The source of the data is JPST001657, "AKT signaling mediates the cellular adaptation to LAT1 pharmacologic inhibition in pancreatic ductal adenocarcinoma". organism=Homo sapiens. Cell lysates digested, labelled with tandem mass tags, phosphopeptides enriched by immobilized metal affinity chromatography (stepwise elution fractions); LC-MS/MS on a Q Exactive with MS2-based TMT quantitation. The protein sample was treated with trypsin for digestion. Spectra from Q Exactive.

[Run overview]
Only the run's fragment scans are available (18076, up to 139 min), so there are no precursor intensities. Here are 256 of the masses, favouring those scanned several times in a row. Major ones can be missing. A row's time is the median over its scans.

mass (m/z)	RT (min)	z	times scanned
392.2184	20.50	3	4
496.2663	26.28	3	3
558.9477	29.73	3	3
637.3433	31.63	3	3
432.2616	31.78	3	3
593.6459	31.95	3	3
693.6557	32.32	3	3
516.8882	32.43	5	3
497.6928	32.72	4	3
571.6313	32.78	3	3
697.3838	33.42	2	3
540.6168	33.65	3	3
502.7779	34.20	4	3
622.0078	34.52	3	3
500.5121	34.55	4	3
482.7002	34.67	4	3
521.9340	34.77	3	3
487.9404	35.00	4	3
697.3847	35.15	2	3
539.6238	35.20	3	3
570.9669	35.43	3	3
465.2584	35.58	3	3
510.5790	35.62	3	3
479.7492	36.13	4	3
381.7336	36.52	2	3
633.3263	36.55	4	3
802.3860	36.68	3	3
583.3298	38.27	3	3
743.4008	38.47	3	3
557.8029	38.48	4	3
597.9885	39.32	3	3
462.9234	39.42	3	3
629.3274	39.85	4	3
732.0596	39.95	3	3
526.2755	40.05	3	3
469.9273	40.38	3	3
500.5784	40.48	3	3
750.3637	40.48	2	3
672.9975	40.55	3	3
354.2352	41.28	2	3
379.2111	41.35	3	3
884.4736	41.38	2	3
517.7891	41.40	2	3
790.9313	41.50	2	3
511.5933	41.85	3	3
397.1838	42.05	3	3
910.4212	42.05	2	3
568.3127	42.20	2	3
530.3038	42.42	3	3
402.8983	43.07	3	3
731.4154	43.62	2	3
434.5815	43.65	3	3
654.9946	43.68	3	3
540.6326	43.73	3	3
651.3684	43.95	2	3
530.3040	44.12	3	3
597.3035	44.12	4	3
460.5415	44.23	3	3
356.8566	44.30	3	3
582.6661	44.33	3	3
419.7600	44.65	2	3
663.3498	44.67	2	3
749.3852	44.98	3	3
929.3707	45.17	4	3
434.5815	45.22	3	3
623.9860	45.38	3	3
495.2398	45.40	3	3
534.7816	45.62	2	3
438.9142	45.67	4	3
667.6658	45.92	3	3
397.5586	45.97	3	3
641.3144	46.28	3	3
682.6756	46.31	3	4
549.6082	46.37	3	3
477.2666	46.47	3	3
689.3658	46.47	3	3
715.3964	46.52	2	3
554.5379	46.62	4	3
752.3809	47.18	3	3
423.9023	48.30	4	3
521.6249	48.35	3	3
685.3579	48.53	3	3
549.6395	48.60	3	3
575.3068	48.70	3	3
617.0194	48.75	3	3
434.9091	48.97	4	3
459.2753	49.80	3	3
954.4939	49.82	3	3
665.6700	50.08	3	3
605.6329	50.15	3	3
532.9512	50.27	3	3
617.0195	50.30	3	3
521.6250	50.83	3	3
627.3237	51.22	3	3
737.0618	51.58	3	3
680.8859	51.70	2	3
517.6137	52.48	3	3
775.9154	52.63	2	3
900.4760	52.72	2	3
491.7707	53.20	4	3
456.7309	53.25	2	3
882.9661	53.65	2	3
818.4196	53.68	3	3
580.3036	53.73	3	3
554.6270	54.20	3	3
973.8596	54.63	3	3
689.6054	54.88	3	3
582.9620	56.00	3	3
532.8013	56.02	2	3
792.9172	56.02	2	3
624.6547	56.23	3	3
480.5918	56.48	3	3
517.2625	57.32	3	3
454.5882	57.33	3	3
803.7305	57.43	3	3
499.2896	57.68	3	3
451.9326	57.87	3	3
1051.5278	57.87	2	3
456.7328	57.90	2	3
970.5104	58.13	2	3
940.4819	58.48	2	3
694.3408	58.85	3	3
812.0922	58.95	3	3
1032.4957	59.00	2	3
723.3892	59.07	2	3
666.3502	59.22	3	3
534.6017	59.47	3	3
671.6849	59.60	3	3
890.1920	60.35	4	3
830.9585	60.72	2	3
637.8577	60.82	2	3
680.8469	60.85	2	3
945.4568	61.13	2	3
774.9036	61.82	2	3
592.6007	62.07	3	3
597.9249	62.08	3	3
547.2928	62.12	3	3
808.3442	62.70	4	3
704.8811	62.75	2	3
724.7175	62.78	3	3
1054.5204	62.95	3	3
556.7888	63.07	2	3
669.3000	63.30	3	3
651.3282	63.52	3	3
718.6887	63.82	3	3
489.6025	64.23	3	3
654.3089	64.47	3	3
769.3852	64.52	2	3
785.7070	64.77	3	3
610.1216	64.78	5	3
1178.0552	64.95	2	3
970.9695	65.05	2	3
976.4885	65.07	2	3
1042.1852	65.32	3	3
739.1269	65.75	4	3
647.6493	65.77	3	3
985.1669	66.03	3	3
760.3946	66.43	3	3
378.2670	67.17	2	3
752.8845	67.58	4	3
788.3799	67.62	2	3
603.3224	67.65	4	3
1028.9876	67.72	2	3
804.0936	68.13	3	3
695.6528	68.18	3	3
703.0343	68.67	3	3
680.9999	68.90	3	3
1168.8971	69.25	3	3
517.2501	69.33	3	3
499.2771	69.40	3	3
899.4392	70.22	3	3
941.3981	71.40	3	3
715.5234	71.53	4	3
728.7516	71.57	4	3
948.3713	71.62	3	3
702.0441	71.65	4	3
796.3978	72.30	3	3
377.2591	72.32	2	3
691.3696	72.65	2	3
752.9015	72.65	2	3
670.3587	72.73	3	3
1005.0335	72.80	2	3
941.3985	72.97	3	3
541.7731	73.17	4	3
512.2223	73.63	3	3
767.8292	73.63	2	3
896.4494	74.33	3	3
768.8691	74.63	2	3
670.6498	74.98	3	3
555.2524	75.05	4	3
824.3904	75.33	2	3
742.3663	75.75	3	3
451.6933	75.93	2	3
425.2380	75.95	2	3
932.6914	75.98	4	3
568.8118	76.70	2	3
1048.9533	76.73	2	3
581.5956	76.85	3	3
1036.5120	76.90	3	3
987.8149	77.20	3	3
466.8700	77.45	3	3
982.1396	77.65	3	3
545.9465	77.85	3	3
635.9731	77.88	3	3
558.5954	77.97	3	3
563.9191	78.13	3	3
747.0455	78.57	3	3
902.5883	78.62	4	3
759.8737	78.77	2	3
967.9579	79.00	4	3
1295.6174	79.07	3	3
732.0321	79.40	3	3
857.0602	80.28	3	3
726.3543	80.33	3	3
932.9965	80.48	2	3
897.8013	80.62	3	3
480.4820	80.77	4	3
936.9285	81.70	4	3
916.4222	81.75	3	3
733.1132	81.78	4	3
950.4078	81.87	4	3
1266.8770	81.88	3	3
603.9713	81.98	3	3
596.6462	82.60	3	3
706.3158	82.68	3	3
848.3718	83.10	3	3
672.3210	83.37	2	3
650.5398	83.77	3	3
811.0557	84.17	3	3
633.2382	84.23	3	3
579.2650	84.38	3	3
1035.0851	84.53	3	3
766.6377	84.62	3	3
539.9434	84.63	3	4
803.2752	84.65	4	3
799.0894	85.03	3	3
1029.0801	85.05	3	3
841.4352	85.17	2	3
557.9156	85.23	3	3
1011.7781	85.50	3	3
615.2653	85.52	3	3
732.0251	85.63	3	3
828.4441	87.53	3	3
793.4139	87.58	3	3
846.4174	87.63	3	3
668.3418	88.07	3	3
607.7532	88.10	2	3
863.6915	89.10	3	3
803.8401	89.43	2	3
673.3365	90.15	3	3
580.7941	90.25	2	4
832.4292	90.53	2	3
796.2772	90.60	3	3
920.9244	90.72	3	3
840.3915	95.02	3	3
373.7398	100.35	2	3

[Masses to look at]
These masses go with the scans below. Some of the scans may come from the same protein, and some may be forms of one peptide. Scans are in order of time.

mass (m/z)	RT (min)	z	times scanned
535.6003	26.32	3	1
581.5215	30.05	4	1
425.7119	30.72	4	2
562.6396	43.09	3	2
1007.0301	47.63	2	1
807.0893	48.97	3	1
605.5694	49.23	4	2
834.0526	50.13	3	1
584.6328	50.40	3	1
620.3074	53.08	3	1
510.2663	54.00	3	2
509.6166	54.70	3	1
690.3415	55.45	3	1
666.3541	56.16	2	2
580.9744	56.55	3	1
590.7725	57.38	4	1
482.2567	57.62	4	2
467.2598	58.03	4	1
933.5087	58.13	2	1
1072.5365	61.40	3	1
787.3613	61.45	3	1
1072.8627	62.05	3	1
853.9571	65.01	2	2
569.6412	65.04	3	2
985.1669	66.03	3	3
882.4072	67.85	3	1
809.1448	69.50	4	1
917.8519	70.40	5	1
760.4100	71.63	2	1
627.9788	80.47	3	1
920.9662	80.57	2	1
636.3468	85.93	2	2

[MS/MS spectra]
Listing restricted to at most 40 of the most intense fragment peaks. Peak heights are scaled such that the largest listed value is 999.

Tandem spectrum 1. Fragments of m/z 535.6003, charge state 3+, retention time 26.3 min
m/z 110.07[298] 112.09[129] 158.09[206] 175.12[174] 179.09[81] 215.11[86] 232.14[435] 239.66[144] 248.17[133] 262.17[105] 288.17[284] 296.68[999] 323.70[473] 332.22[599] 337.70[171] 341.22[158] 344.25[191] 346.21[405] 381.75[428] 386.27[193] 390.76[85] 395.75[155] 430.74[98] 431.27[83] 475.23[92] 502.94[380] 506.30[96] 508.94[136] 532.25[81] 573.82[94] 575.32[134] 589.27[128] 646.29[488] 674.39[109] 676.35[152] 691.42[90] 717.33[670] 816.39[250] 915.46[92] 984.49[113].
Candidates:
#1 (tmt)-RHS(ph)VVAGGGGGEGR (99%)
Fragment annotation:
  110.07 imm H
  112.09 imm R-NH3
  158.09 y1-NH3
  175.12 y1
  215.11 y2-NH3
  232.14 y2
  262.17 b2 2+
  296.68 b3-H3PO4 2+
  346.21 b4-H3PO4 2+
  386.27 b1
  395.75 b5-H3PO4 2+
  431.27 b6-H3PO4 2+
  475.23 y5
  502.94 prec-H3PO4 3+
  506.30 b2-NH3
  532.25 y6
  573.82 b11-H3PO4 2+
  589.27 y7
  646.29 y8
  691.42 b4-H3PO4
  717.33 y9
  816.39 y10
  915.46 y11
  984.49 y12-H3PO4

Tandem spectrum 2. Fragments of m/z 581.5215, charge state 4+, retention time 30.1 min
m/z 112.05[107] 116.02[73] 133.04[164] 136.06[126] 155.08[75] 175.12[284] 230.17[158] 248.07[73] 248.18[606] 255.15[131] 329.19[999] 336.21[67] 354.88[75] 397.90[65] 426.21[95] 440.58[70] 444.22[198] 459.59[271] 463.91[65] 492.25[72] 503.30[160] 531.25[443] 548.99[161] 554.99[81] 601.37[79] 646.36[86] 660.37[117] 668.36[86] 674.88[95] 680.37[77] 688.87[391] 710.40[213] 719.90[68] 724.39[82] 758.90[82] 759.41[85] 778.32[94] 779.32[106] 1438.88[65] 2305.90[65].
Candidates: unknown

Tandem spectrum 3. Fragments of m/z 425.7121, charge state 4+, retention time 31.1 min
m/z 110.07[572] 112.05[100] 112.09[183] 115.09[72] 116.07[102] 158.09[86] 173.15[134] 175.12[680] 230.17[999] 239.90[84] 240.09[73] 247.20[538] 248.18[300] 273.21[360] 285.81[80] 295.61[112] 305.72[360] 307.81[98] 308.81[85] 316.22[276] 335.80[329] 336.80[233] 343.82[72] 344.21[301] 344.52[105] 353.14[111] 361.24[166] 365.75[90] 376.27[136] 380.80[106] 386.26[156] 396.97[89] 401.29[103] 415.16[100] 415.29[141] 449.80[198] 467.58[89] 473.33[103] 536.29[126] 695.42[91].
Candidates: unknown

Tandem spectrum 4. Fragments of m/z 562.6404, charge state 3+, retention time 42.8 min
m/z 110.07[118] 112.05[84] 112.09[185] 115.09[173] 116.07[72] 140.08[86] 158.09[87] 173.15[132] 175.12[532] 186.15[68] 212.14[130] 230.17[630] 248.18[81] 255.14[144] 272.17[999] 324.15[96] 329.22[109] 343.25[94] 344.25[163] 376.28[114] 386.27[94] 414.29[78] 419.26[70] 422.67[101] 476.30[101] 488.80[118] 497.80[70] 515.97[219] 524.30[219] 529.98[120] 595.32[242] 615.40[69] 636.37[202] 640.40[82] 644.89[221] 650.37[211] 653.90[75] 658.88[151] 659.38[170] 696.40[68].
Candidates:
#1 (tmt)-LASRPT(ph)RPPEPR (95%)
Fragment annotation:
  112.09 imm R-NH3
  158.09 y1-NH3
  175.12 y1
  230.17 tag ion
  255.14 y2-NH3
  272.17 y2
  324.15 internal-PPE
  329.22 b4 2+
  343.25 b1
  414.29 b2
  419.26 b6-H3PO4 2+
  529.98 prec-H3PO4 3+
  595.32 y5
  640.40 b4-NH3
  658.88 b10-H3PO4 2+

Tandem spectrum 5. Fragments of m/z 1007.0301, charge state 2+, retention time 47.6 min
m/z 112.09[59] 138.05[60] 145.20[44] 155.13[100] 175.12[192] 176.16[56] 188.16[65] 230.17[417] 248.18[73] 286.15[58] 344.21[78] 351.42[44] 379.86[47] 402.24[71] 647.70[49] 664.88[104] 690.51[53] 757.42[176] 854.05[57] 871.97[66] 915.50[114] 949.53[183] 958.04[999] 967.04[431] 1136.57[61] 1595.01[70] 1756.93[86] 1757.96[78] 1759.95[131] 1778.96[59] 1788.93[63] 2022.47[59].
Candidates:
#1 (tmt)-NK(tmt)S(ph)TESLQANVQR (55%)
#2 (tmt)-NK(tmt)ST(ph)ESLQANVQR (35%)
Fragment annotation (top candidate):
  112.09 imm R-NH3
  175.12 y1
  230.17 tag ion
  286.15 y2-NH3
  344.21 b1
  402.24 y3
  664.88 b8-H3PO4 2+
  757.42 b10-H3PO4 2+
  915.50 y8
  958.04 prec-H3PO4 2+

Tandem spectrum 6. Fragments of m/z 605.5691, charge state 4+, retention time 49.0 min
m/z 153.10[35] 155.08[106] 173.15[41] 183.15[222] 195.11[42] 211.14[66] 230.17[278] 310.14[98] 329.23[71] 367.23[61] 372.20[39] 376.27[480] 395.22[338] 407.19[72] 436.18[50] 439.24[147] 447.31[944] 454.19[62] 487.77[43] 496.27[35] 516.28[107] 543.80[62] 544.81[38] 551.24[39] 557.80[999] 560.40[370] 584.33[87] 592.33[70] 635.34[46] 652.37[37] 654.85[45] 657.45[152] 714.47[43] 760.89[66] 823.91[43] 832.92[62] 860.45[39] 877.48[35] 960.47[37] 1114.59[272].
Candidates:
#1 (tmt)-HERPAGPGT(ph)PPPDSGPLAK(tmt) (99%)
Fragment annotation:
  155.08 internal-GP
  183.15 internal-PL-CO
  195.11 internal-PP
  211.14 internal-PL
  230.17 tag ion
  310.14 internal-PPD
  329.23 y4 2+
  367.23 b1
  376.27 y1
  407.19 internal-PPPD
  439.24 b6 2+
  447.31 y2
  454.19 internal-PPDSG
  487.77 b7 2+
  496.27 b2
  516.28 b8 2+
  551.24 internal-PPPDSG
  557.80 b9-H3PO4 2+
  560.40 y3
  635.34 b3-NH3
  652.37 b3
  654.85 b11-H3PO4 2+
  657.45 y4
  714.47 y5
  760.89 b13-H3PO4 2+
  832.92 b15-H3PO4 2+
  860.45 b6-NH3
  877.48 b6
  1114.59 b9-H3PO4

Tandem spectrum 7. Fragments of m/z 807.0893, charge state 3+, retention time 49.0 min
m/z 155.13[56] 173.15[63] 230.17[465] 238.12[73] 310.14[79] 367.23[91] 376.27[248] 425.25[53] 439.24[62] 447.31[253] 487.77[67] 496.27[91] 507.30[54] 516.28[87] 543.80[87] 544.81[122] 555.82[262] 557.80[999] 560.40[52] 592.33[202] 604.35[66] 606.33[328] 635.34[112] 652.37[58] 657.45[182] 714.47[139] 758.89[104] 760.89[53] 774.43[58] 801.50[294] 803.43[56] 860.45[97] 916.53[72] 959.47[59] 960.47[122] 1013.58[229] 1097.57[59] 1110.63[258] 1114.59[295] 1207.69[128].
The same neutral mass as scan 6, at another charge and at about the same time. Recurring here: that scan's b6 2+, b7 2+, b8 2+, y1, y2, y3, y4 and y5.
Candidates:
#1 (tmt)-HERPAGPGT(ph)PPPDSGPLAK(tmt) (99%)
Fragment annotation:
  230.17 tag ion
  310.14 internal-PPD
  367.23 b1
  376.27 y1
  439.24 b6 2+
  447.31 y2
  487.77 b7 2+
  496.27 b2
  507.30 y8 2+
  516.28 b8 2+
  555.82 y9 2+
  557.80 b9-H3PO4 2+
  560.40 y3
  604.35 y10 2+
  606.33 b10-H3PO4 2+
  635.34 b3-NH3
  652.37 b3
  657.45 y4
  714.47 y5
  760.89 b13-H3PO4 2+
  774.43 prec-H3PO4 3+
  801.50 y6
  803.43 b5-NH3
  860.45 b6-NH3
  916.53 y7
  1013.58 y8
  1110.63 y9
  1114.59 b9-H3PO4
  1207.69 y10

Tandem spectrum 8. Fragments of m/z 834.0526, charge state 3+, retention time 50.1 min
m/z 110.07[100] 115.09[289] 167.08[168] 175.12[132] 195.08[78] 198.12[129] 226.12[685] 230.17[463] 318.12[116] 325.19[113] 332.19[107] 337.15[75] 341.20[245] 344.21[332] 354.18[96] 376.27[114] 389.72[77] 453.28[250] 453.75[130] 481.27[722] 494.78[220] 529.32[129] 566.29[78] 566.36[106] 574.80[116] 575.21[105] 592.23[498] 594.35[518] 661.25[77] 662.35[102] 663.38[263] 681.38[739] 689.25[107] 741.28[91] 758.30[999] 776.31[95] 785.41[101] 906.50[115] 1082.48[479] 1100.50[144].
Candidates:
#1 (tmt)-NHLSPQQGGATPQVPS(ph)PC(cam)C(cam)R (90%)
#2 (tmt)-NHLSPQQGGAT(ph)PQVPSPC(cam)C(cam)R (10%)
Fragment annotation (top candidate):
  110.07 imm H
  175.12 y1
  198.12 internal-PQ-CO
  226.12 internal-PQ
  230.17 tag ion
  318.12 y2-NH3
  325.19 internal-PQV
  332.19 b4-H2O 2+
  341.20 b4 2+
  344.21 b1
  354.18 internal-PQQ
  389.72 b5 2+
  453.28 a2
  453.75 b6 2+
  481.27 b2
  566.29 b9-NH3 2+
  566.36 a3
  574.80 b9 2+
  575.21 y4-NH3
  592.23 y4
  594.35 b3
  661.25 y5-H3PO4
  663.38 b4-H2O
  681.38 b4
  758.30 y6-H3PO4
  906.50 b6
  1082.48 y9-H3PO4

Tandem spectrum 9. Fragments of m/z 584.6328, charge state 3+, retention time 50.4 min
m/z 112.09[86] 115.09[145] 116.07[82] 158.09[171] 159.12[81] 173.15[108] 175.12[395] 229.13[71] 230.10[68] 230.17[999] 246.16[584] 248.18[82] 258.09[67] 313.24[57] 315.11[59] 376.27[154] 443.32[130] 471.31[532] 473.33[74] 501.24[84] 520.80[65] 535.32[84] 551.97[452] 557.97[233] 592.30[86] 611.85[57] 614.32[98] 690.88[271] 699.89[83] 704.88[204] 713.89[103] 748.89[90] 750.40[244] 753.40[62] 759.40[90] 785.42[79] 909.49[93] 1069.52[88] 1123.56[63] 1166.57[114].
Candidates:
#1 (ac)-AK(tmt)PC(cam)GVRLS(ph)GEAR (99%)
Fragment annotation:
  112.09 imm R-NH3
  158.09 y1-NH3
  175.12 y1
  229.13 y2-NH3
  230.10 internal-PC(cam)-CO
  230.17 tag ion
  246.16 y2
  258.09 internal-PC(cam)
  315.11 internal-PC(cam)G
  443.32 a2
  471.31 b2
  501.24 y5-H3PO4
  520.80 b7 2+
  551.97 prec-H3PO4 3+
  592.30 y11-H3PO4 2+
  611.85 b9-H3PO4 2+
  614.32 y6-H3PO4
  704.88 b11-H3PO4 2+
  785.42 b5

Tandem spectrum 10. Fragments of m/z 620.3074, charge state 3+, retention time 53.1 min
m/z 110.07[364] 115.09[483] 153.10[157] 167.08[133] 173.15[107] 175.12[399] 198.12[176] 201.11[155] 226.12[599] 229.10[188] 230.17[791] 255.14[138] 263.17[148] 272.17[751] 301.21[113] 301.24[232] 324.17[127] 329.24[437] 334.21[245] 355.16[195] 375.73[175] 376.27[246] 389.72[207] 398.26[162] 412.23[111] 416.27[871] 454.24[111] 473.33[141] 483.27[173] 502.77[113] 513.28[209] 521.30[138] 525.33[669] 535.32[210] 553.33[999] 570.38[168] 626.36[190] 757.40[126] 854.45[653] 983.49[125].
Candidates:
#1 (tmt)-VSHPQEPMLTAS(ph)PR (95%)
Fragment annotation:
  110.07 imm H
  175.12 y1
  198.12 internal-PQ-CO
  201.11 internal-PM-CO
  226.12 internal-PQ
  229.10 internal-PM
  230.17 tag ion
  255.14 y2-NH3
  272.17 y2
  301.24 a1
  329.24 b1
  355.16 internal-PQE
  389.72 b5 2+
  398.26 b2-H2O
  412.23 y4-H3PO4
  416.27 b2
  454.24 b6 2+
  502.77 b7 2+
  513.28 y5-H3PO4
  525.33 a3
  535.32 b3-H2O
  553.33 b3
  626.36 y6-H3PO4
  757.40 y7-H3PO4
  854.45 y8-H3PO4
  983.49 y9-H3PO4

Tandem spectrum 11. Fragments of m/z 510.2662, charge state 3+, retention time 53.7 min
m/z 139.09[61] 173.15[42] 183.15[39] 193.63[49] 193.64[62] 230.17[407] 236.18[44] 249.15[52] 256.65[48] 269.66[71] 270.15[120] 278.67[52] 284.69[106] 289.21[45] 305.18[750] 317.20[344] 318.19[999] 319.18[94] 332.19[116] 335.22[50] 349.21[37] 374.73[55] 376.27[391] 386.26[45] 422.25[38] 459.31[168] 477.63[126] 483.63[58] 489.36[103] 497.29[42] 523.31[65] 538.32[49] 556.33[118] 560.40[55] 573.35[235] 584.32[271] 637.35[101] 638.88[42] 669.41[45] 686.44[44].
Candidates:
#1 (tmt)-SPTS(ph)PLNM(ox)K(tmt) (55%)
#2 (tmt)-SPT(ph)SPLNM(ox)K(tmt) (40%)
Fragment annotation (top candidate):
  230.17 tag ion
  289.21 a1
  317.20 b1
  319.18 y3 2+
  376.27 y1
  386.26 a2
  459.31 y2-CH4SO
  497.29 b3-H2O
  523.31 y2
  573.35 y3-CH4SO
  584.32 b4-H3PO4
  637.35 y3
  686.44 y4-CH4SO

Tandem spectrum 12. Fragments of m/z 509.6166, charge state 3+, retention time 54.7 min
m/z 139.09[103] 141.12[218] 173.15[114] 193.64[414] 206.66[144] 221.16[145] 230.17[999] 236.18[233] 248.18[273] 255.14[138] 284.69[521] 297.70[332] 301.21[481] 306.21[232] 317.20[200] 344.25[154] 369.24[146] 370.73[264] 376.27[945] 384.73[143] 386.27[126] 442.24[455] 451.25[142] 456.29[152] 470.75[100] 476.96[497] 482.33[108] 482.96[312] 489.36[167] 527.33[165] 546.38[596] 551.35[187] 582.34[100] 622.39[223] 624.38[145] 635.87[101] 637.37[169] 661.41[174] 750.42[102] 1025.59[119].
Candidates:
#1 (tmt)-RIS(ph)AEDGLK(tmt) (99%)
Fragment annotation:
  193.64 b1 2+
  230.17 tag ion
  284.69 b3-H3PO4 2+
  376.27 y1
  384.73 b5-H3PO4 2+
  386.27 b1
  442.24 b6-H3PO4 2+
  470.75 b7-H3PO4 2+
  476.96 prec-H3PO4 3+
  482.33 b2-NH3
  489.36 y2
  546.38 y3
  661.41 y4

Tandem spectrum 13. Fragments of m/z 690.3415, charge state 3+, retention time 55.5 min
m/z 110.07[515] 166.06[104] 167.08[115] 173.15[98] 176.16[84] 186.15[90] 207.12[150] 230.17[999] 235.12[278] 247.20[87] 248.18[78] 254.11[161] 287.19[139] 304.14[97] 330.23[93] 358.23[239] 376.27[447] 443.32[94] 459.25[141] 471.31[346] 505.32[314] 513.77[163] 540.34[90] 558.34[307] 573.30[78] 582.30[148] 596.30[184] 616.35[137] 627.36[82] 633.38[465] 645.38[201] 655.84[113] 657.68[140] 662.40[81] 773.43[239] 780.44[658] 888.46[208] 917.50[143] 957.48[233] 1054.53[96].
Candidates:
#1 (tmt)-GALSSQDS(ph)PHFQEK(tmt) (99%)
Fragment annotation:
  110.07 imm H
  207.12 internal-PH-CO
  230.17 tag ion
  235.12 internal-PH
  287.19 b1
  330.23 a2
  358.23 b2
  376.27 y1
  443.32 a3
  459.25 y5 2+
  471.31 b3
  505.32 y2
  540.34 b4-H2O
  558.34 b4
  596.30 b10-H3PO4 2+
  616.35 y3-NH3
  627.36 b5-H2O
  633.38 y3
  645.38 b5
  657.68 prec-H3PO4 3+
  773.43 b6
  780.44 y4
  888.46 b7
  917.50 y5
  957.48 b8-H3PO4
  1054.53 b9-H3PO4

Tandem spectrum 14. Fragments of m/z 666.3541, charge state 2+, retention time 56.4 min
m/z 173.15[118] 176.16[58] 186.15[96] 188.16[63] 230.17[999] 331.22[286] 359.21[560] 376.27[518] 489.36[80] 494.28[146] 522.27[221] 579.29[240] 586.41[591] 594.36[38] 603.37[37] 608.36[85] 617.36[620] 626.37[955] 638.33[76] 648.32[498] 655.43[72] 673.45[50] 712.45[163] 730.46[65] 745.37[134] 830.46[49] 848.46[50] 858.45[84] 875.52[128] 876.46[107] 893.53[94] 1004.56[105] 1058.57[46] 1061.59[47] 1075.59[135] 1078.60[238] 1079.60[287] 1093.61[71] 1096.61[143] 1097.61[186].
Candidates:
#1 (tmt)-EYGS(ph)PLK(tmt) (99%)
Fragment annotation:
  230.17 tag ion
  331.22 a1
  359.21 b1
  376.27 y1
  489.36 y2
  494.28 a2
  522.27 b2
  579.29 b3
  586.41 y3
  617.36 prec-H3PO4 2+
  648.32 b4-H3PO4
  655.43 y4-H3PO4
  712.45 y5-H3PO4
  745.37 b5-H3PO4
  858.45 b6-H3PO4
  875.52 y6-H3PO4

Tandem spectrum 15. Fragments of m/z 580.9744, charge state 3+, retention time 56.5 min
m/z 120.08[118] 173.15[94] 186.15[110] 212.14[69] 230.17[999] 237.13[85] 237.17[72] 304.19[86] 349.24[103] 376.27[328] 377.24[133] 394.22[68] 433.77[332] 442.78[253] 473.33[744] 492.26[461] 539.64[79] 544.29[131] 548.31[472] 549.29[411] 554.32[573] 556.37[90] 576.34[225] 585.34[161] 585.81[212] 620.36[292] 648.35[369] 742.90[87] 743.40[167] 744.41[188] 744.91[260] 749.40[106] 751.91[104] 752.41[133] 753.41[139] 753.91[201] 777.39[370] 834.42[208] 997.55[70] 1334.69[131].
Candidates:
#1 (tmt)-FDGVEGPRT(ph)PK(tmt) (99%)
Fragment annotation:
  120.08 imm F
  230.17 tag ion
  237.17 y2 2+
  349.24 a1
  376.27 y1
  377.24 b1
  433.77 y6-H3PO4 2+
  473.33 y2
  492.26 b2
  544.29 b8 2+
  548.31 prec-H3PO4 3+
  549.29 b3
  556.37 y3-H3PO4
  576.34 y9-H3PO4 2+
  585.81 b9-H3PO4 2+
  620.36 a4
  648.35 b4
  749.40 a5
  777.39 b5
  834.42 b6

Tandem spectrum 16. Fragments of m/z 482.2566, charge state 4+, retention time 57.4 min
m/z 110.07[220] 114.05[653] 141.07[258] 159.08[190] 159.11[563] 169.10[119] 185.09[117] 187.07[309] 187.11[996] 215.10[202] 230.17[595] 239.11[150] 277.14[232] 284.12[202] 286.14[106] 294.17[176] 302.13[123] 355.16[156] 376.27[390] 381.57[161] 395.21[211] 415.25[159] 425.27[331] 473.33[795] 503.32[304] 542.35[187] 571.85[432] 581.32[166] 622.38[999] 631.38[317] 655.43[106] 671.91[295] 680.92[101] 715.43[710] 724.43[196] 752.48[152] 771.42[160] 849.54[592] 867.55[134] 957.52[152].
Candidates:
#1 (ac)-AADVSVTHRPPLS(ph)PK(tmt) (99%)
Fragment annotation:
  110.07 imm H
  114.05 b1
  159.08 internal-AD-CO
  159.11 internal-VS-CO
  169.10 internal-VS-H2O
  185.09 b2
  187.07 internal-AD
  187.11 internal-VS
  215.10 internal-DV
  230.17 tag ion
  239.11 internal-TH
  284.12 internal-DVS-H2O
  286.14 internal-ADV
  294.17 internal-HR
  302.13 internal-DVS
  376.27 y1
  395.21 internal-THR
  425.27 y6-H3PO4 2+
  473.33 y2
  503.32 y7-H3PO4 2+
  542.35 y3-H3PO4
  571.85 y8-H3PO4 2+
  581.32 y13 3+
  622.38 y9-H3PO4 2+
  655.43 y4-H3PO4
  671.91 y10-H3PO4 2+
  715.43 y11-H3PO4 2+
  752.48 y5-H3PO4
  849.54 y6-H3PO4

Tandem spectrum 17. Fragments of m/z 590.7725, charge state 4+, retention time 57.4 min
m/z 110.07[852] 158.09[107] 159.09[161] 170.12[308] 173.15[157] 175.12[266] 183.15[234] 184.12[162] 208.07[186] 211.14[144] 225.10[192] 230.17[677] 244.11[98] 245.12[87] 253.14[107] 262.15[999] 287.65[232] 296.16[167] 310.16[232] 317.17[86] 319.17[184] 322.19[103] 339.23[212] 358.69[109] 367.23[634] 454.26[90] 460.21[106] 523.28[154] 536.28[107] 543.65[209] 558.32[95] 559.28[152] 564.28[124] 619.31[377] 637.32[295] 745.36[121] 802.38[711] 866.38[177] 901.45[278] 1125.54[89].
Candidates:
#1 (tmt)-HSS(ph)NPPLESHVGWVM(ox)DSR (85%)
Fragment annotation:
  110.07 imm H
  158.09 y1-NH3
  159.09 imm W
  175.12 y1
  183.15 internal-PL-CO
  184.12 b1 2+
  211.14 internal-PL
  225.10 internal-SH
  230.17 tag ion
  244.11 internal-GW
  245.12 y2-NH3
  262.15 y2
  319.17 b4-H3PO4 2+
  339.23 a1
  367.23 b1
  454.26 b2
  460.21 y4-CH4SO
  523.28 b3-H3PO4
  559.28 y5-CH4SO
  564.28 internal-PLESH
  637.32 b4-H3PO4
  745.36 y6-CH4SO
  802.38 y7-CH4SO
  866.38 y7
  901.45 y8-CH4SO
  1125.54 y10-CH4SO

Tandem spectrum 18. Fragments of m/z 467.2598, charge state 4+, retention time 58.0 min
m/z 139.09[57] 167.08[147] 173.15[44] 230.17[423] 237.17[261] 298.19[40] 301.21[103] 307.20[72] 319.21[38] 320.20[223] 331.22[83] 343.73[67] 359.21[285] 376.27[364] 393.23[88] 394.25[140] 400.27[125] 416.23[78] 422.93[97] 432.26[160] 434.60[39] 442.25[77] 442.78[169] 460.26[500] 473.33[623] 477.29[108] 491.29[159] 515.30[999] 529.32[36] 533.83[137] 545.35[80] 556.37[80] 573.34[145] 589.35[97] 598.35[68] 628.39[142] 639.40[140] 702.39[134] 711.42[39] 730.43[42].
Candidates:
#1 (tmt)-ETIELS(ph)PTGRPK(tmt) (99%)
Fragment annotation:
  230.17 tag ion
  237.17 y2 2+
  331.22 a1
  343.73 y4 2+
  359.21 b1
  376.27 y1
  394.25 y5 2+
  432.26 a2
  442.25 b2-H2O
  442.78 y6 2+
  460.26 b2
  473.33 y2
  477.29 y7-H3PO4 2+
  533.83 y8-H3PO4 2+
  545.35 a3
  573.34 b3
  598.35 y9-H3PO4 2+
  702.39 b4

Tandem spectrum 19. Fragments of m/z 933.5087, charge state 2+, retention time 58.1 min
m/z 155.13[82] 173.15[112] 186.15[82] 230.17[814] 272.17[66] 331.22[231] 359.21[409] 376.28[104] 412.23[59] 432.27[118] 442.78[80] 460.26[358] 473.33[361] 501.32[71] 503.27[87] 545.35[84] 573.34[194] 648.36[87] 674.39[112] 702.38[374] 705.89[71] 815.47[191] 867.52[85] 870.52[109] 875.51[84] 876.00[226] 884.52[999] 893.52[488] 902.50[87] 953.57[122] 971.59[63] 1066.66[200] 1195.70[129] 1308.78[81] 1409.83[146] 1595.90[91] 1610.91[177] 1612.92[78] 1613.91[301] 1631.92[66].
The same neutral mass as scan 18, at another charge and at about the same time. Recurring here: that scan's b1, b2, b3, b4, y1, y2 and y6 2+.
Candidates:
#1 (tmt)-ETIELS(ph)PTGRPK(tmt) (70%)
#2 (tmt)-ETIELSPT(ph)GRPK(tmt) (30%)
Fragment annotation (top candidate):
  230.17 tag ion
  331.22 a1
  359.21 b1
  376.28 y1
  412.23 internal-PTGR
  432.27 a2
  442.78 y6 2+
  460.26 b2
  473.33 y2
  545.35 a3
  573.34 b3
  648.36 b10-H3PO4 2+
  674.39 a4
  702.38 b4
  815.47 b5
  867.52 y6-NH3
  884.52 prec-H3PO4 2+
  953.57 y7-H3PO4
  1066.66 y8-H3PO4
  1195.70 y9-H3PO4
  1308.78 y10-H3PO4
  1409.83 y11-H3PO4

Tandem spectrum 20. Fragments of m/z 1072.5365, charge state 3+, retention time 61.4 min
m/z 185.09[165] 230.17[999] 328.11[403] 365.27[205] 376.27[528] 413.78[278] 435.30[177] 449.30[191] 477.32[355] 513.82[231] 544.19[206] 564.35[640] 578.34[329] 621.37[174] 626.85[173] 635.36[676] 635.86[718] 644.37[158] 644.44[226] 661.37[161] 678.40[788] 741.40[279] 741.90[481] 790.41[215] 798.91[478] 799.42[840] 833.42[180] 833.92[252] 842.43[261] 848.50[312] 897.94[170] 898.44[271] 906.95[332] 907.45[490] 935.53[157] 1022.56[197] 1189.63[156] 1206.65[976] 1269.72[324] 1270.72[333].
Candidates:
#1 (tmt)-GK(tmt)LS(ph)AEENPDDSEVPSSSGINSTK(tmt) (99%)
Fragment annotation:
  185.09 internal-PS
  230.17 tag ion
  328.11 internal-PDD
  376.27 y1
  413.78 b4-H3PO4 2+
  449.30 b5-H3PO4 2+
  477.32 y2
  513.82 b6-H3PO4 2+
  544.19 internal-PDDSE
  564.35 y3
  578.34 b7-H3PO4 2+
  635.36 b8-H3PO4 2+
  635.86 b8-H3PO4 2+ M+1
  644.44 b2
  661.37 y4-NH3
  678.40 y4
  741.40 b10-H3PO4 2+
  741.90 b10-H3PO4 2+ M+1
  798.91 b11-H3PO4 2+
  799.42 b11-H3PO4 2+ M+1
  842.43 b12-H3PO4 2+
  848.50 y6
  906.95 b13-H3PO4 2+
  907.45 b13-H3PO4 2+ M+1
  935.53 y7
  1022.56 y8
  1189.63 y10-NH3
  1206.65 y10
  1269.72 b8-H3PO4
  1270.72 b8-H3PO4 M+1

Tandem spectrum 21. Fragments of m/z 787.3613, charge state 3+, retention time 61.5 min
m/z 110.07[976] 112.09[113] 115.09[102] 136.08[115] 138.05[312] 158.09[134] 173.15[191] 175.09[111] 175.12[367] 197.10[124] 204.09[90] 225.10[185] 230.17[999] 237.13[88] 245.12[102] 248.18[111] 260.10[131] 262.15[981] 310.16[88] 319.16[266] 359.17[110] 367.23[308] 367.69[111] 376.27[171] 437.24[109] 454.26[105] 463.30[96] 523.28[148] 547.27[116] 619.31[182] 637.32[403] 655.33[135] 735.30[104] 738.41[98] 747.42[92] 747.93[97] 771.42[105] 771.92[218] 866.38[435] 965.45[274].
The same neutral mass as scan 17, at another charge, but 4 min later. Recurring here: that scan's b1, b2, y1, y2 and y7.
Candidates:
#1 (tmt)-HSS(ph)NPPLESHVGWVM(ox)DSR (85%)
#2 (tmt)-HSSNPPLES(ph)HVGWVM(ox)DSR (5%)
Fragment annotation (top candidate):
  110.07 imm H
  112.09 imm R-NH3
  158.09 y1-NH3
  175.12 y1
  197.10 internal-SH-CO
  225.10 internal-SH
  230.17 tag ion
  237.13 internal-HV
  245.12 y2-NH3
  262.15 y2
  319.16 b4-H3PO4 2+
  359.17 y3-H2O
  367.23 b1
  367.69 b5-H3PO4 2+
  437.24 internal-PPLE
  454.26 b2
  523.28 b3-H3PO4
  637.32 b4-H3PO4
  735.30 b4
  866.38 y7
  965.45 y8

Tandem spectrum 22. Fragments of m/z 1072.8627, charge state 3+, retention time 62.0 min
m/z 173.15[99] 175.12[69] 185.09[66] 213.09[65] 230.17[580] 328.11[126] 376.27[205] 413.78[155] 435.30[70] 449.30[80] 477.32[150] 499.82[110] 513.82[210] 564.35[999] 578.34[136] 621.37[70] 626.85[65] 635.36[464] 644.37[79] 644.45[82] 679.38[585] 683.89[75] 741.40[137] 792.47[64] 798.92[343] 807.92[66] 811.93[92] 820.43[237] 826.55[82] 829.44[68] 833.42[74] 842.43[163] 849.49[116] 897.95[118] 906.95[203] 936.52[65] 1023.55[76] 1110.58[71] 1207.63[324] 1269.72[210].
Candidates:
#1 (tmt)-GK(tmt)LS(ph)AEENPDDSEVPSSSGINSTK(tmt) at M+1 (85%)
#2 (tmt)-GK(tmt)LSAEENPDDSEVPS(ph)SSGIN(deam)STK(tmt) (5%)
Fragment annotation (top candidate):
  185.09 internal-PS
  213.09 internal-PD
  230.17 tag ion
  328.11 internal-PDD
  376.27 y1
  413.78 b4-H3PO4 2+
  449.30 b5-H3PO4 2+
  477.32 y2
  513.82 b6-H3PO4 2+
  564.35 y3
  578.34 b7-H3PO4 2+
  635.36 b8-H3PO4 2+
  644.37 y11-H2O 2+
  644.45 b2
  683.89 b9-H3PO4 2+
  741.40 b10-H3PO4 2+
  798.92 b11-H3PO4 2+
  826.55 b4-H3PO4
  842.43 b12-H3PO4 2+
  906.95 b13-H3PO4 2+
  1269.72 b8-H3PO4

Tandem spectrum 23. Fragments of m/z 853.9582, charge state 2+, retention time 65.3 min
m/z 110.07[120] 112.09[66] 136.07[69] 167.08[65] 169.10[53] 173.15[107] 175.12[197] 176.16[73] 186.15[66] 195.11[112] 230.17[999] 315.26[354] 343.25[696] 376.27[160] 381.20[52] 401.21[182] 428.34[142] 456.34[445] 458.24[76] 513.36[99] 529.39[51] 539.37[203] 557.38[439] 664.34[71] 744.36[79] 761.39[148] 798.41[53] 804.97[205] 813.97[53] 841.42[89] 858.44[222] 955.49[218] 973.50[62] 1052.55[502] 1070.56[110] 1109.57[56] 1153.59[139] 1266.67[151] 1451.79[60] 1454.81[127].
Candidates:
#1 (tmt)-LITPPPPPPS(ph)PER (99%)
Fragment annotation:
  112.09 imm R-NH3
  175.12 y1
  195.11 internal-PP
  230.17 tag ion
  315.26 a1
  343.25 b1
  381.20 y7-H3PO4 2+
  401.21 y3
  428.34 a2
  456.34 b2
  529.39 a3
  539.37 b3-H2O
  557.38 b3
  664.34 y6-H3PO4
  761.39 y7-H3PO4
  804.97 prec-H3PO4 2+
  858.44 y8-H3PO4
  955.49 y9-H3PO4
  1052.55 y10-H3PO4
  1153.59 y11-H3PO4
  1266.67 y12-H3PO4

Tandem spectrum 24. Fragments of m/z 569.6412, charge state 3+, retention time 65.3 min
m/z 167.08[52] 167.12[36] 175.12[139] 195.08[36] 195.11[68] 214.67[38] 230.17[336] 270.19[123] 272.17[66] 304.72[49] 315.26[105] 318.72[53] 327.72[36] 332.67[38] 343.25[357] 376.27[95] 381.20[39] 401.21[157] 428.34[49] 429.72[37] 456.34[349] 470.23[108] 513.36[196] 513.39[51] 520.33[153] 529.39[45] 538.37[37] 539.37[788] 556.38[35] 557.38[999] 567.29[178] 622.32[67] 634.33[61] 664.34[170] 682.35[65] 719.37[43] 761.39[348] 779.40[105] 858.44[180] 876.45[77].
The same neutral mass as scan 23, in a different charge state and at about the same time. Shared peaks include scan 23's b1, b2, b3, y1 and y3.
Candidates:
#1 (tmt)-LITPPPPPPS(ph)PER (98%)
Fragment annotation:
  167.12 internal-PP-CO
  175.12 y1
  195.11 internal-PP
  230.17 tag ion
  315.26 a1
  332.67 y6-H3PO4 2+
  343.25 b1
  381.20 y7-H3PO4 2+
  401.21 y3
  428.34 a2
  429.72 y8-H3PO4 2+
  456.34 b2
  470.23 y4-H3PO4
  529.39 a3
  539.37 b3-H2O
  557.38 b3
  567.29 y5-H3PO4
  664.34 y6-H3PO4
  761.39 y7-H3PO4
  858.44 y8-H3PO4

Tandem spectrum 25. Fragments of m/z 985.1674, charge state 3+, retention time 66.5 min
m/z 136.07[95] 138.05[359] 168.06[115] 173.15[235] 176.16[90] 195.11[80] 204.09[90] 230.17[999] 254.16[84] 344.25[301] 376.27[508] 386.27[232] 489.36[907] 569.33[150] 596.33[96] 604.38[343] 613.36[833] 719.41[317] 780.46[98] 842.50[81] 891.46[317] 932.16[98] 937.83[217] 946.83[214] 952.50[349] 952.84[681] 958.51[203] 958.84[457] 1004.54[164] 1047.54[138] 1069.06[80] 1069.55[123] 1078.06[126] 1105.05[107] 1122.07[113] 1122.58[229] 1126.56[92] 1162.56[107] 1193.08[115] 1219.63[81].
Candidates:
#1 (tmt)-RGTS(ph)PRPPEGGLGYSQLGDDDLK(tmt) (85%)
Fragment annotation:
  136.07 imm Y
  195.11 internal-PP
  230.17 tag ion
  254.16 internal-PR
  376.27 y1
  386.27 b1
  489.36 y2
  604.38 y3
  613.36 b4-H3PO4
  719.41 y4
  891.46 y6
  952.50 prec-H3PO4 3+
  952.84 prec-H3PO4 3+ M+1
  1004.54 y7
  1069.06 b19-H3PO4 2+
  1069.55 b19-H3PO4 2+ M+1
  1122.07 y19 2+
  1122.58 y19 2+ M+1
  1126.56 b20-H3PO4 2+
  1219.63 y9

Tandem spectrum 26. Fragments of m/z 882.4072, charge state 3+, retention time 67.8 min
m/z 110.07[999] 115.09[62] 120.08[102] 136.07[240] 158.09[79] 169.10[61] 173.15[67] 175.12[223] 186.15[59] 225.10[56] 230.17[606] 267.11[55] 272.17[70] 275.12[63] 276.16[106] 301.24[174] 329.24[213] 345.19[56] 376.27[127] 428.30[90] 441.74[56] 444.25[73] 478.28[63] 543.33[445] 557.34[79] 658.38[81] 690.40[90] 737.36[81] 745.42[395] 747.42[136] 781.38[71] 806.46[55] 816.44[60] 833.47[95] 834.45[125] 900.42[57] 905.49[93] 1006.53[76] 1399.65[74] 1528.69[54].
Candidates:
#1 (tmt)-VVDFGSATYDDEHHSTLVS(ph)TR (90%)
#2 (tmt)-VVDFGSATYDDEHHSTLVST(ph)R (10%)
Fragment annotation (top candidate):
  110.07 imm H
  120.08 imm F
  136.07 imm Y
  158.09 y1-NH3
  175.12 y1
  225.10 internal-HS
  230.17 tag ion
  267.11 internal-EH
  275.12 internal-HH
  276.16 y2
  301.24 a1
  329.24 b1
  345.19 y3-H3PO4
  428.30 b2
  441.74 y8-H3PO4 2+
  444.25 y4-H3PO4
  543.33 b3
  557.34 y5-H3PO4
  658.38 y6-H3PO4
  690.40 b4
  745.42 y7-H3PO4
  747.42 b5
  806.46 a6
  816.44 b6-H2O
  834.45 b6
  905.49 b7
  1006.53 b8
  1399.65 b11
  1528.69 b12

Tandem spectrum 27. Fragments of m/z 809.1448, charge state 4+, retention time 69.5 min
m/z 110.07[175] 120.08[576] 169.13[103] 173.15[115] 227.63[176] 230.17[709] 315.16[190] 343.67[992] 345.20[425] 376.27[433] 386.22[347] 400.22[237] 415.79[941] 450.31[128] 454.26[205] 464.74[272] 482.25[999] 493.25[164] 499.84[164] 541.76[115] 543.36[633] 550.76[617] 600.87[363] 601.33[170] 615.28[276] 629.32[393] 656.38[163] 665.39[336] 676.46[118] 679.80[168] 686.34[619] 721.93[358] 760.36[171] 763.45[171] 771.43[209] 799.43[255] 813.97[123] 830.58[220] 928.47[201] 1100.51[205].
Candidates:
#1 (tmt)-DHFGLEGDEESTM(ox)LEDSVS(ph)PK(tmt)K(tmt) (99%)
Fragment annotation:
  110.07 imm H
  120.08 imm F
  230.17 tag ion
  315.16 b3 2+
  343.67 b4 2+
  345.20 b1
  376.27 y1
  400.22 b5 2+
  415.79 y3 2+
  450.31 y4-H3PO4 2+
  454.26 a2
  464.74 b6 2+
  482.25 b2
  493.25 b7 2+
  499.84 y5-H3PO4 2+
  541.76 b8-H2O 2+
  543.36 y6-H3PO4 2+
  550.76 b8 2+
  600.87 y7-H3PO4 2+
  601.33 a3
  615.28 b9 2+
  629.32 b3
  665.39 y8-H3PO4 2+
  679.80 b10 2+
  686.34 b4
  721.93 y9-H3PO4 2+
  771.43 a5
  799.43 b5
  830.58 y3
  928.47 b6
  1100.51 b8

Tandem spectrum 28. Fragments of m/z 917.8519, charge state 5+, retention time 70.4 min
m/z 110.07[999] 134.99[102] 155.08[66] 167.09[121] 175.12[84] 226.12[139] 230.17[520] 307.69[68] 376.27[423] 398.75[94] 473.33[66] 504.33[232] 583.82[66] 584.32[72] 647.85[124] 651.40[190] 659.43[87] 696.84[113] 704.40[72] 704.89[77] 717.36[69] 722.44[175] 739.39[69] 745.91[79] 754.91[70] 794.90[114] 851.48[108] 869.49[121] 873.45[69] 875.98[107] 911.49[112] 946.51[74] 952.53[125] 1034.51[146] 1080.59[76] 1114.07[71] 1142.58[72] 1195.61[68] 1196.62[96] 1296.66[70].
Candidates:
#1 (tmt)-VERLS(ph)SGPEQITLEASSTEGHPGAPSPQHTDQTEAFQK(tmt) (85%)
#2 (tmt)-VERLSS(ph)GPEQITLEASSTEGHPGAPSPQHTDQTEAFQK(tmt) (10%)
Fragment annotation (top candidate):
  110.07 imm H
  155.08 internal-GP
  226.12 internal-PQ
  230.17 tag ion
  307.69 b3 2+
  376.27 y1
  398.75 b5-H3PO4 2+
  504.33 y2
  583.82 b9-H3PO4 2+
  584.32 b9-H3PO4 2+ M+1
  647.85 b10-H3PO4 2+
  651.40 y3
  696.84 b10 2+
  704.40 b11-H3PO4 2+
  704.89 b11-H3PO4 2+ M+1
  717.36 y10 2+
  722.44 y4
  754.91 b12-H3PO4 2+
  794.90 b12-H2O 2+
  851.48 y5
  875.98 b14-H3PO4 2+
  911.49 b15-H3PO4 2+
  952.53 y6
  1034.51 y17 2+
  1080.59 y7
  1195.61 y8
  1196.62 y8 M+1
  1296.66 y9

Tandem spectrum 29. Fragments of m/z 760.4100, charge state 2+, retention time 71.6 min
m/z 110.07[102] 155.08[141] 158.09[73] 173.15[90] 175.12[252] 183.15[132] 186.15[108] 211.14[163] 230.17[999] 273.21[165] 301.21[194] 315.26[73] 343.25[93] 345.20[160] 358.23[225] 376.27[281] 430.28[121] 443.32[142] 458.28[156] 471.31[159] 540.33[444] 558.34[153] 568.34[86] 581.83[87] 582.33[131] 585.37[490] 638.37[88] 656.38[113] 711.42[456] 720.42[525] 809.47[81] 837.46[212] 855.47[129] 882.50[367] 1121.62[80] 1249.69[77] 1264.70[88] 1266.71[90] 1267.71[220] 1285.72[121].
Candidates:
#1 (tmt)-AGLS(ph)PAEPLLSR (99%)
Fragment annotation:
  158.09 y1-NH3
  175.12 y1
  183.15 internal-PL-CO
  211.14 internal-PL
  230.17 tag ion
  273.21 a1
  301.21 b1
  358.23 b2
  443.32 a3
  471.31 b3
  540.33 b4-H3PO4
  568.34 y5-NH3
  585.37 y5
  711.42 prec-H3PO4 2+
  837.46 b7-H3PO4
  882.50 y8
  1121.62 y11-H3PO4

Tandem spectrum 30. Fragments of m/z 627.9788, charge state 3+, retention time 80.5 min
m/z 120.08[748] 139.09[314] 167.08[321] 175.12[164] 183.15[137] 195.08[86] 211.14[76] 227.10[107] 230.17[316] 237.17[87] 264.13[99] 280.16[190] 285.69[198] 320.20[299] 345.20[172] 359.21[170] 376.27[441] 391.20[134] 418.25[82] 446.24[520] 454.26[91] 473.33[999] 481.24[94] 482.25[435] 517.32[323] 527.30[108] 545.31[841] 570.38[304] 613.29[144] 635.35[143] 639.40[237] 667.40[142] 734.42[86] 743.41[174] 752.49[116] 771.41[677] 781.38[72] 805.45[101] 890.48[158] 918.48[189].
Candidates:
#1 (tmt)-DHMVS(ph)PTAVAFLER (98%)
Fragment annotation:
  120.08 imm F
  175.12 y1
  230.17 tag ion
  345.20 b1
  391.20 b5-H3PO4 2+
  454.26 a2
  482.25 b2
  613.29 b3
  635.35 y5
  734.42 y6
  781.38 b5-H3PO4
  805.45 y7

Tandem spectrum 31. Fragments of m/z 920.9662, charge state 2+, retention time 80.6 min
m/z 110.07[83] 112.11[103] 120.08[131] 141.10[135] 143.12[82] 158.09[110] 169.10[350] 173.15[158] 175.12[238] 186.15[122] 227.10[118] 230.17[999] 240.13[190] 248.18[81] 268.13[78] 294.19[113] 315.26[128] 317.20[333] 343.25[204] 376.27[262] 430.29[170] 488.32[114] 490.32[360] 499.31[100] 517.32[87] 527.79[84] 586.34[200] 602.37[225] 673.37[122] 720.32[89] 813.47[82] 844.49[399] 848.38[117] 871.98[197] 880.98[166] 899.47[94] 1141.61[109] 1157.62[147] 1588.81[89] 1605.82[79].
Candidates:
#1 (tmt)-SLSS(ph)PTDNLELSLR (98%)
Fragment annotation:
  158.09 y1-NH3
  175.12 y1
  230.17 tag ion
  317.20 b1
  430.29 b2
  488.32 y4
  499.31 b3-H2O
  517.32 b3
  586.34 b4-H3PO4
  844.49 y7
  871.98 prec-H3PO4 2+
  899.47 b7-H3PO4
  1157.62 y10

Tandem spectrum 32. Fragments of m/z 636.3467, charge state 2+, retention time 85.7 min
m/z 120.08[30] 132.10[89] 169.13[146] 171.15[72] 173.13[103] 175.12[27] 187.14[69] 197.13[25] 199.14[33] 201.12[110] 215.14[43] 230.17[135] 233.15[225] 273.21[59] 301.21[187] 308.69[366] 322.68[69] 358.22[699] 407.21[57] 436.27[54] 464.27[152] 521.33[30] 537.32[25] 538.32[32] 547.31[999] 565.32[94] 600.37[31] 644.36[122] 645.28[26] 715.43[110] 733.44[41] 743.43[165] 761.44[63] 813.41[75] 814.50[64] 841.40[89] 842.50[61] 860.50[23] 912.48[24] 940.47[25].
Candidates:
#1 (tmt)-AYT(ph)PVVVTL (99%)
Fragment annotation:
  132.10 y1
  169.13 internal-PV-CO
  171.15 internal-VV-CO
  173.13 internal-VT-CO
  197.13 internal-PV
  199.14 internal-VV
  201.12 internal-VT
  215.14 y2-H2O
  230.17 tag ion
  233.15 y2
  273.21 a1
  301.21 b1
  436.27 a2
  464.27 b2
  547.31 b3-H3PO4
  644.36 b4-H3PO4
  645.28 b3
  743.43 b5-H3PO4
  813.41 a5
  841.40 b5
  842.50 b6-H3PO4
  912.48 a6
  940.47 b6

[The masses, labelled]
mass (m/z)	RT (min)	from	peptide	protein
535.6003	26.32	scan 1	(tmt)-RHS(ph)VVAGGGGGEGR	LARP1
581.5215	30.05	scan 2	no label	-
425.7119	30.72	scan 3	no label	-
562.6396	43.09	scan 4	(tmt)-LASRPT(ph)RPPEPR	LARP1
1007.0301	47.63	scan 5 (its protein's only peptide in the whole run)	(tmt)-NK(tmt)S(ph)TESLQANVQR (site uncertain)	RPL13 (rests on one peptide)
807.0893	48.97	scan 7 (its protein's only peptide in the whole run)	(tmt)-HERPAGPGT(ph)PPPDSGPLAK(tmt)	EIF2AK4 (rests on one peptide)
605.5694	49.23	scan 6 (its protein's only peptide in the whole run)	(tmt)-HERPAGPGT(ph)PPPDSGPLAK(tmt)	EIF2AK4 (rests on one peptide)
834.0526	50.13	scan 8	(tmt)-NHLSPQQGGATPQVPS(ph)PC(cam)C(cam)R (site uncertain)	SENP3
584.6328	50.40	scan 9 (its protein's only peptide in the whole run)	(ac)-AK(tmt)PC(cam)GVRLS(ph)GEAR	PSME2 (rests on one peptide)
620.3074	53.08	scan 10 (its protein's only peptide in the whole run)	(tmt)-VSHPQEPMLTAS(ph)PR	NOS1AP (rests on one peptide)
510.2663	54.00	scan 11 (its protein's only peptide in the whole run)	(tmt)-SPTS(ph)PLNM(ox)K(tmt) (site uncertain)	SMARCA1 (rests on one peptide)
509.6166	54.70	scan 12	(tmt)-RIS(ph)AEDGLK(tmt)	CDK11B (or a close relative)
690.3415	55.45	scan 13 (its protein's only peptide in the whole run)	(tmt)-GALSSQDS(ph)PHFQEK(tmt)	ZNF286A (rests on one peptide)
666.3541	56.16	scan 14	(tmt)-EYGS(ph)PLK(tmt)	CDK11B (or a close relative)
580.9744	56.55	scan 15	(tmt)-FDGVEGPRT(ph)PK(tmt)	LARP1
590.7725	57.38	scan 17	(tmt)-HSS(ph)NPPLESHVGWVM(ox)DSR	LARP1
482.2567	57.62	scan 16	(ac)-AADVSVTHRPPLS(ph)PK(tmt)	RAVER1 (or a close relative)
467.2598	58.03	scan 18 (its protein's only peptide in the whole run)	(tmt)-ETIELS(ph)PTGRPK(tmt)	HELLS (rests on one peptide)
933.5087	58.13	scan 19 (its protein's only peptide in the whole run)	(tmt)-ETIELS(ph)PTGRPK(tmt) (site uncertain)	HELLS (rests on one peptide)
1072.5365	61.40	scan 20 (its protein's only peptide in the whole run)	(tmt)-GK(tmt)LS(ph)AEENPDDSEVPSSSGINSTK(tmt)	GTF3C3 (rests on one peptide)
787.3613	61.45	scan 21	(tmt)-HSS(ph)NPPLESHVGWVM(ox)DSR (site uncertain)	LARP1
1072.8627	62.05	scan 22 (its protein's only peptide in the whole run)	(tmt)-GK(tmt)LS(ph)AEENPDDSEVPSSSGINSTK(tmt) at M+1 (modification uncertain)	GTF3C3 (rests on one peptide)
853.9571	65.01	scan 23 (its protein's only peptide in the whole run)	(tmt)-LITPPPPPPS(ph)PER	PRR11 (rests on one peptide)
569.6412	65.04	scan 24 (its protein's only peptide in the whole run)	(tmt)-LITPPPPPPS(ph)PER	PRR11 (rests on one peptide)
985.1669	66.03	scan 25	(tmt)-RGTS(ph)PRPPEGGLGYSQLGDDDLK(tmt)	CDK11B (or a close relative)
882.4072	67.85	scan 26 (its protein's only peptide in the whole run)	(tmt)-VVDFGSATYDDEHHSTLVS(ph)TR (site uncertain)	CLK1 (or a close relative) (rests on one peptide)
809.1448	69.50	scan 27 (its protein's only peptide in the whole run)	(tmt)-DHFGLEGDEESTM(ox)LEDSVS(ph)PK(tmt)K(tmt)	TLN1 (rests on one peptide)
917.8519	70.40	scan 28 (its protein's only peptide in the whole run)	(tmt)-VERLS(ph)SGPEQITLEASSTEGHPGAPSPQHTDQTEAFQK(tmt) (site uncertain)	PDXDC1 (rests on one peptide)
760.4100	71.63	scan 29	(tmt)-AGLS(ph)PAEPLLSR	MED26
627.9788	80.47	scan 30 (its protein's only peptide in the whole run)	(tmt)-DHMVS(ph)PTAVAFLER	STX10 (rests on one peptide)
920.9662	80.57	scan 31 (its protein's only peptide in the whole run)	(tmt)-SLSS(ph)PTDNLELSLR	GIT1 (rests on one peptide)
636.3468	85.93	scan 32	(tmt)-AYT(ph)PVVVTL	CDK11B

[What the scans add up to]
- Scans 1, 4, 15, 17 and 21: 4 peptides of La-related protein 1 (LARP1, Q6PKG0). These scans cover residues 268-279, 368-378, 822-839 and 1038-1051 of its 1096 residues.
- Scans 12, 14, 25 and 32: 4 peptides of Cyclin-dependent kinase 11B (CDK11B, P21127). These scans cover residues 586-601, 711-719 and 749-771 of its 795 residues. 3 of the peptides could also come from a close relative.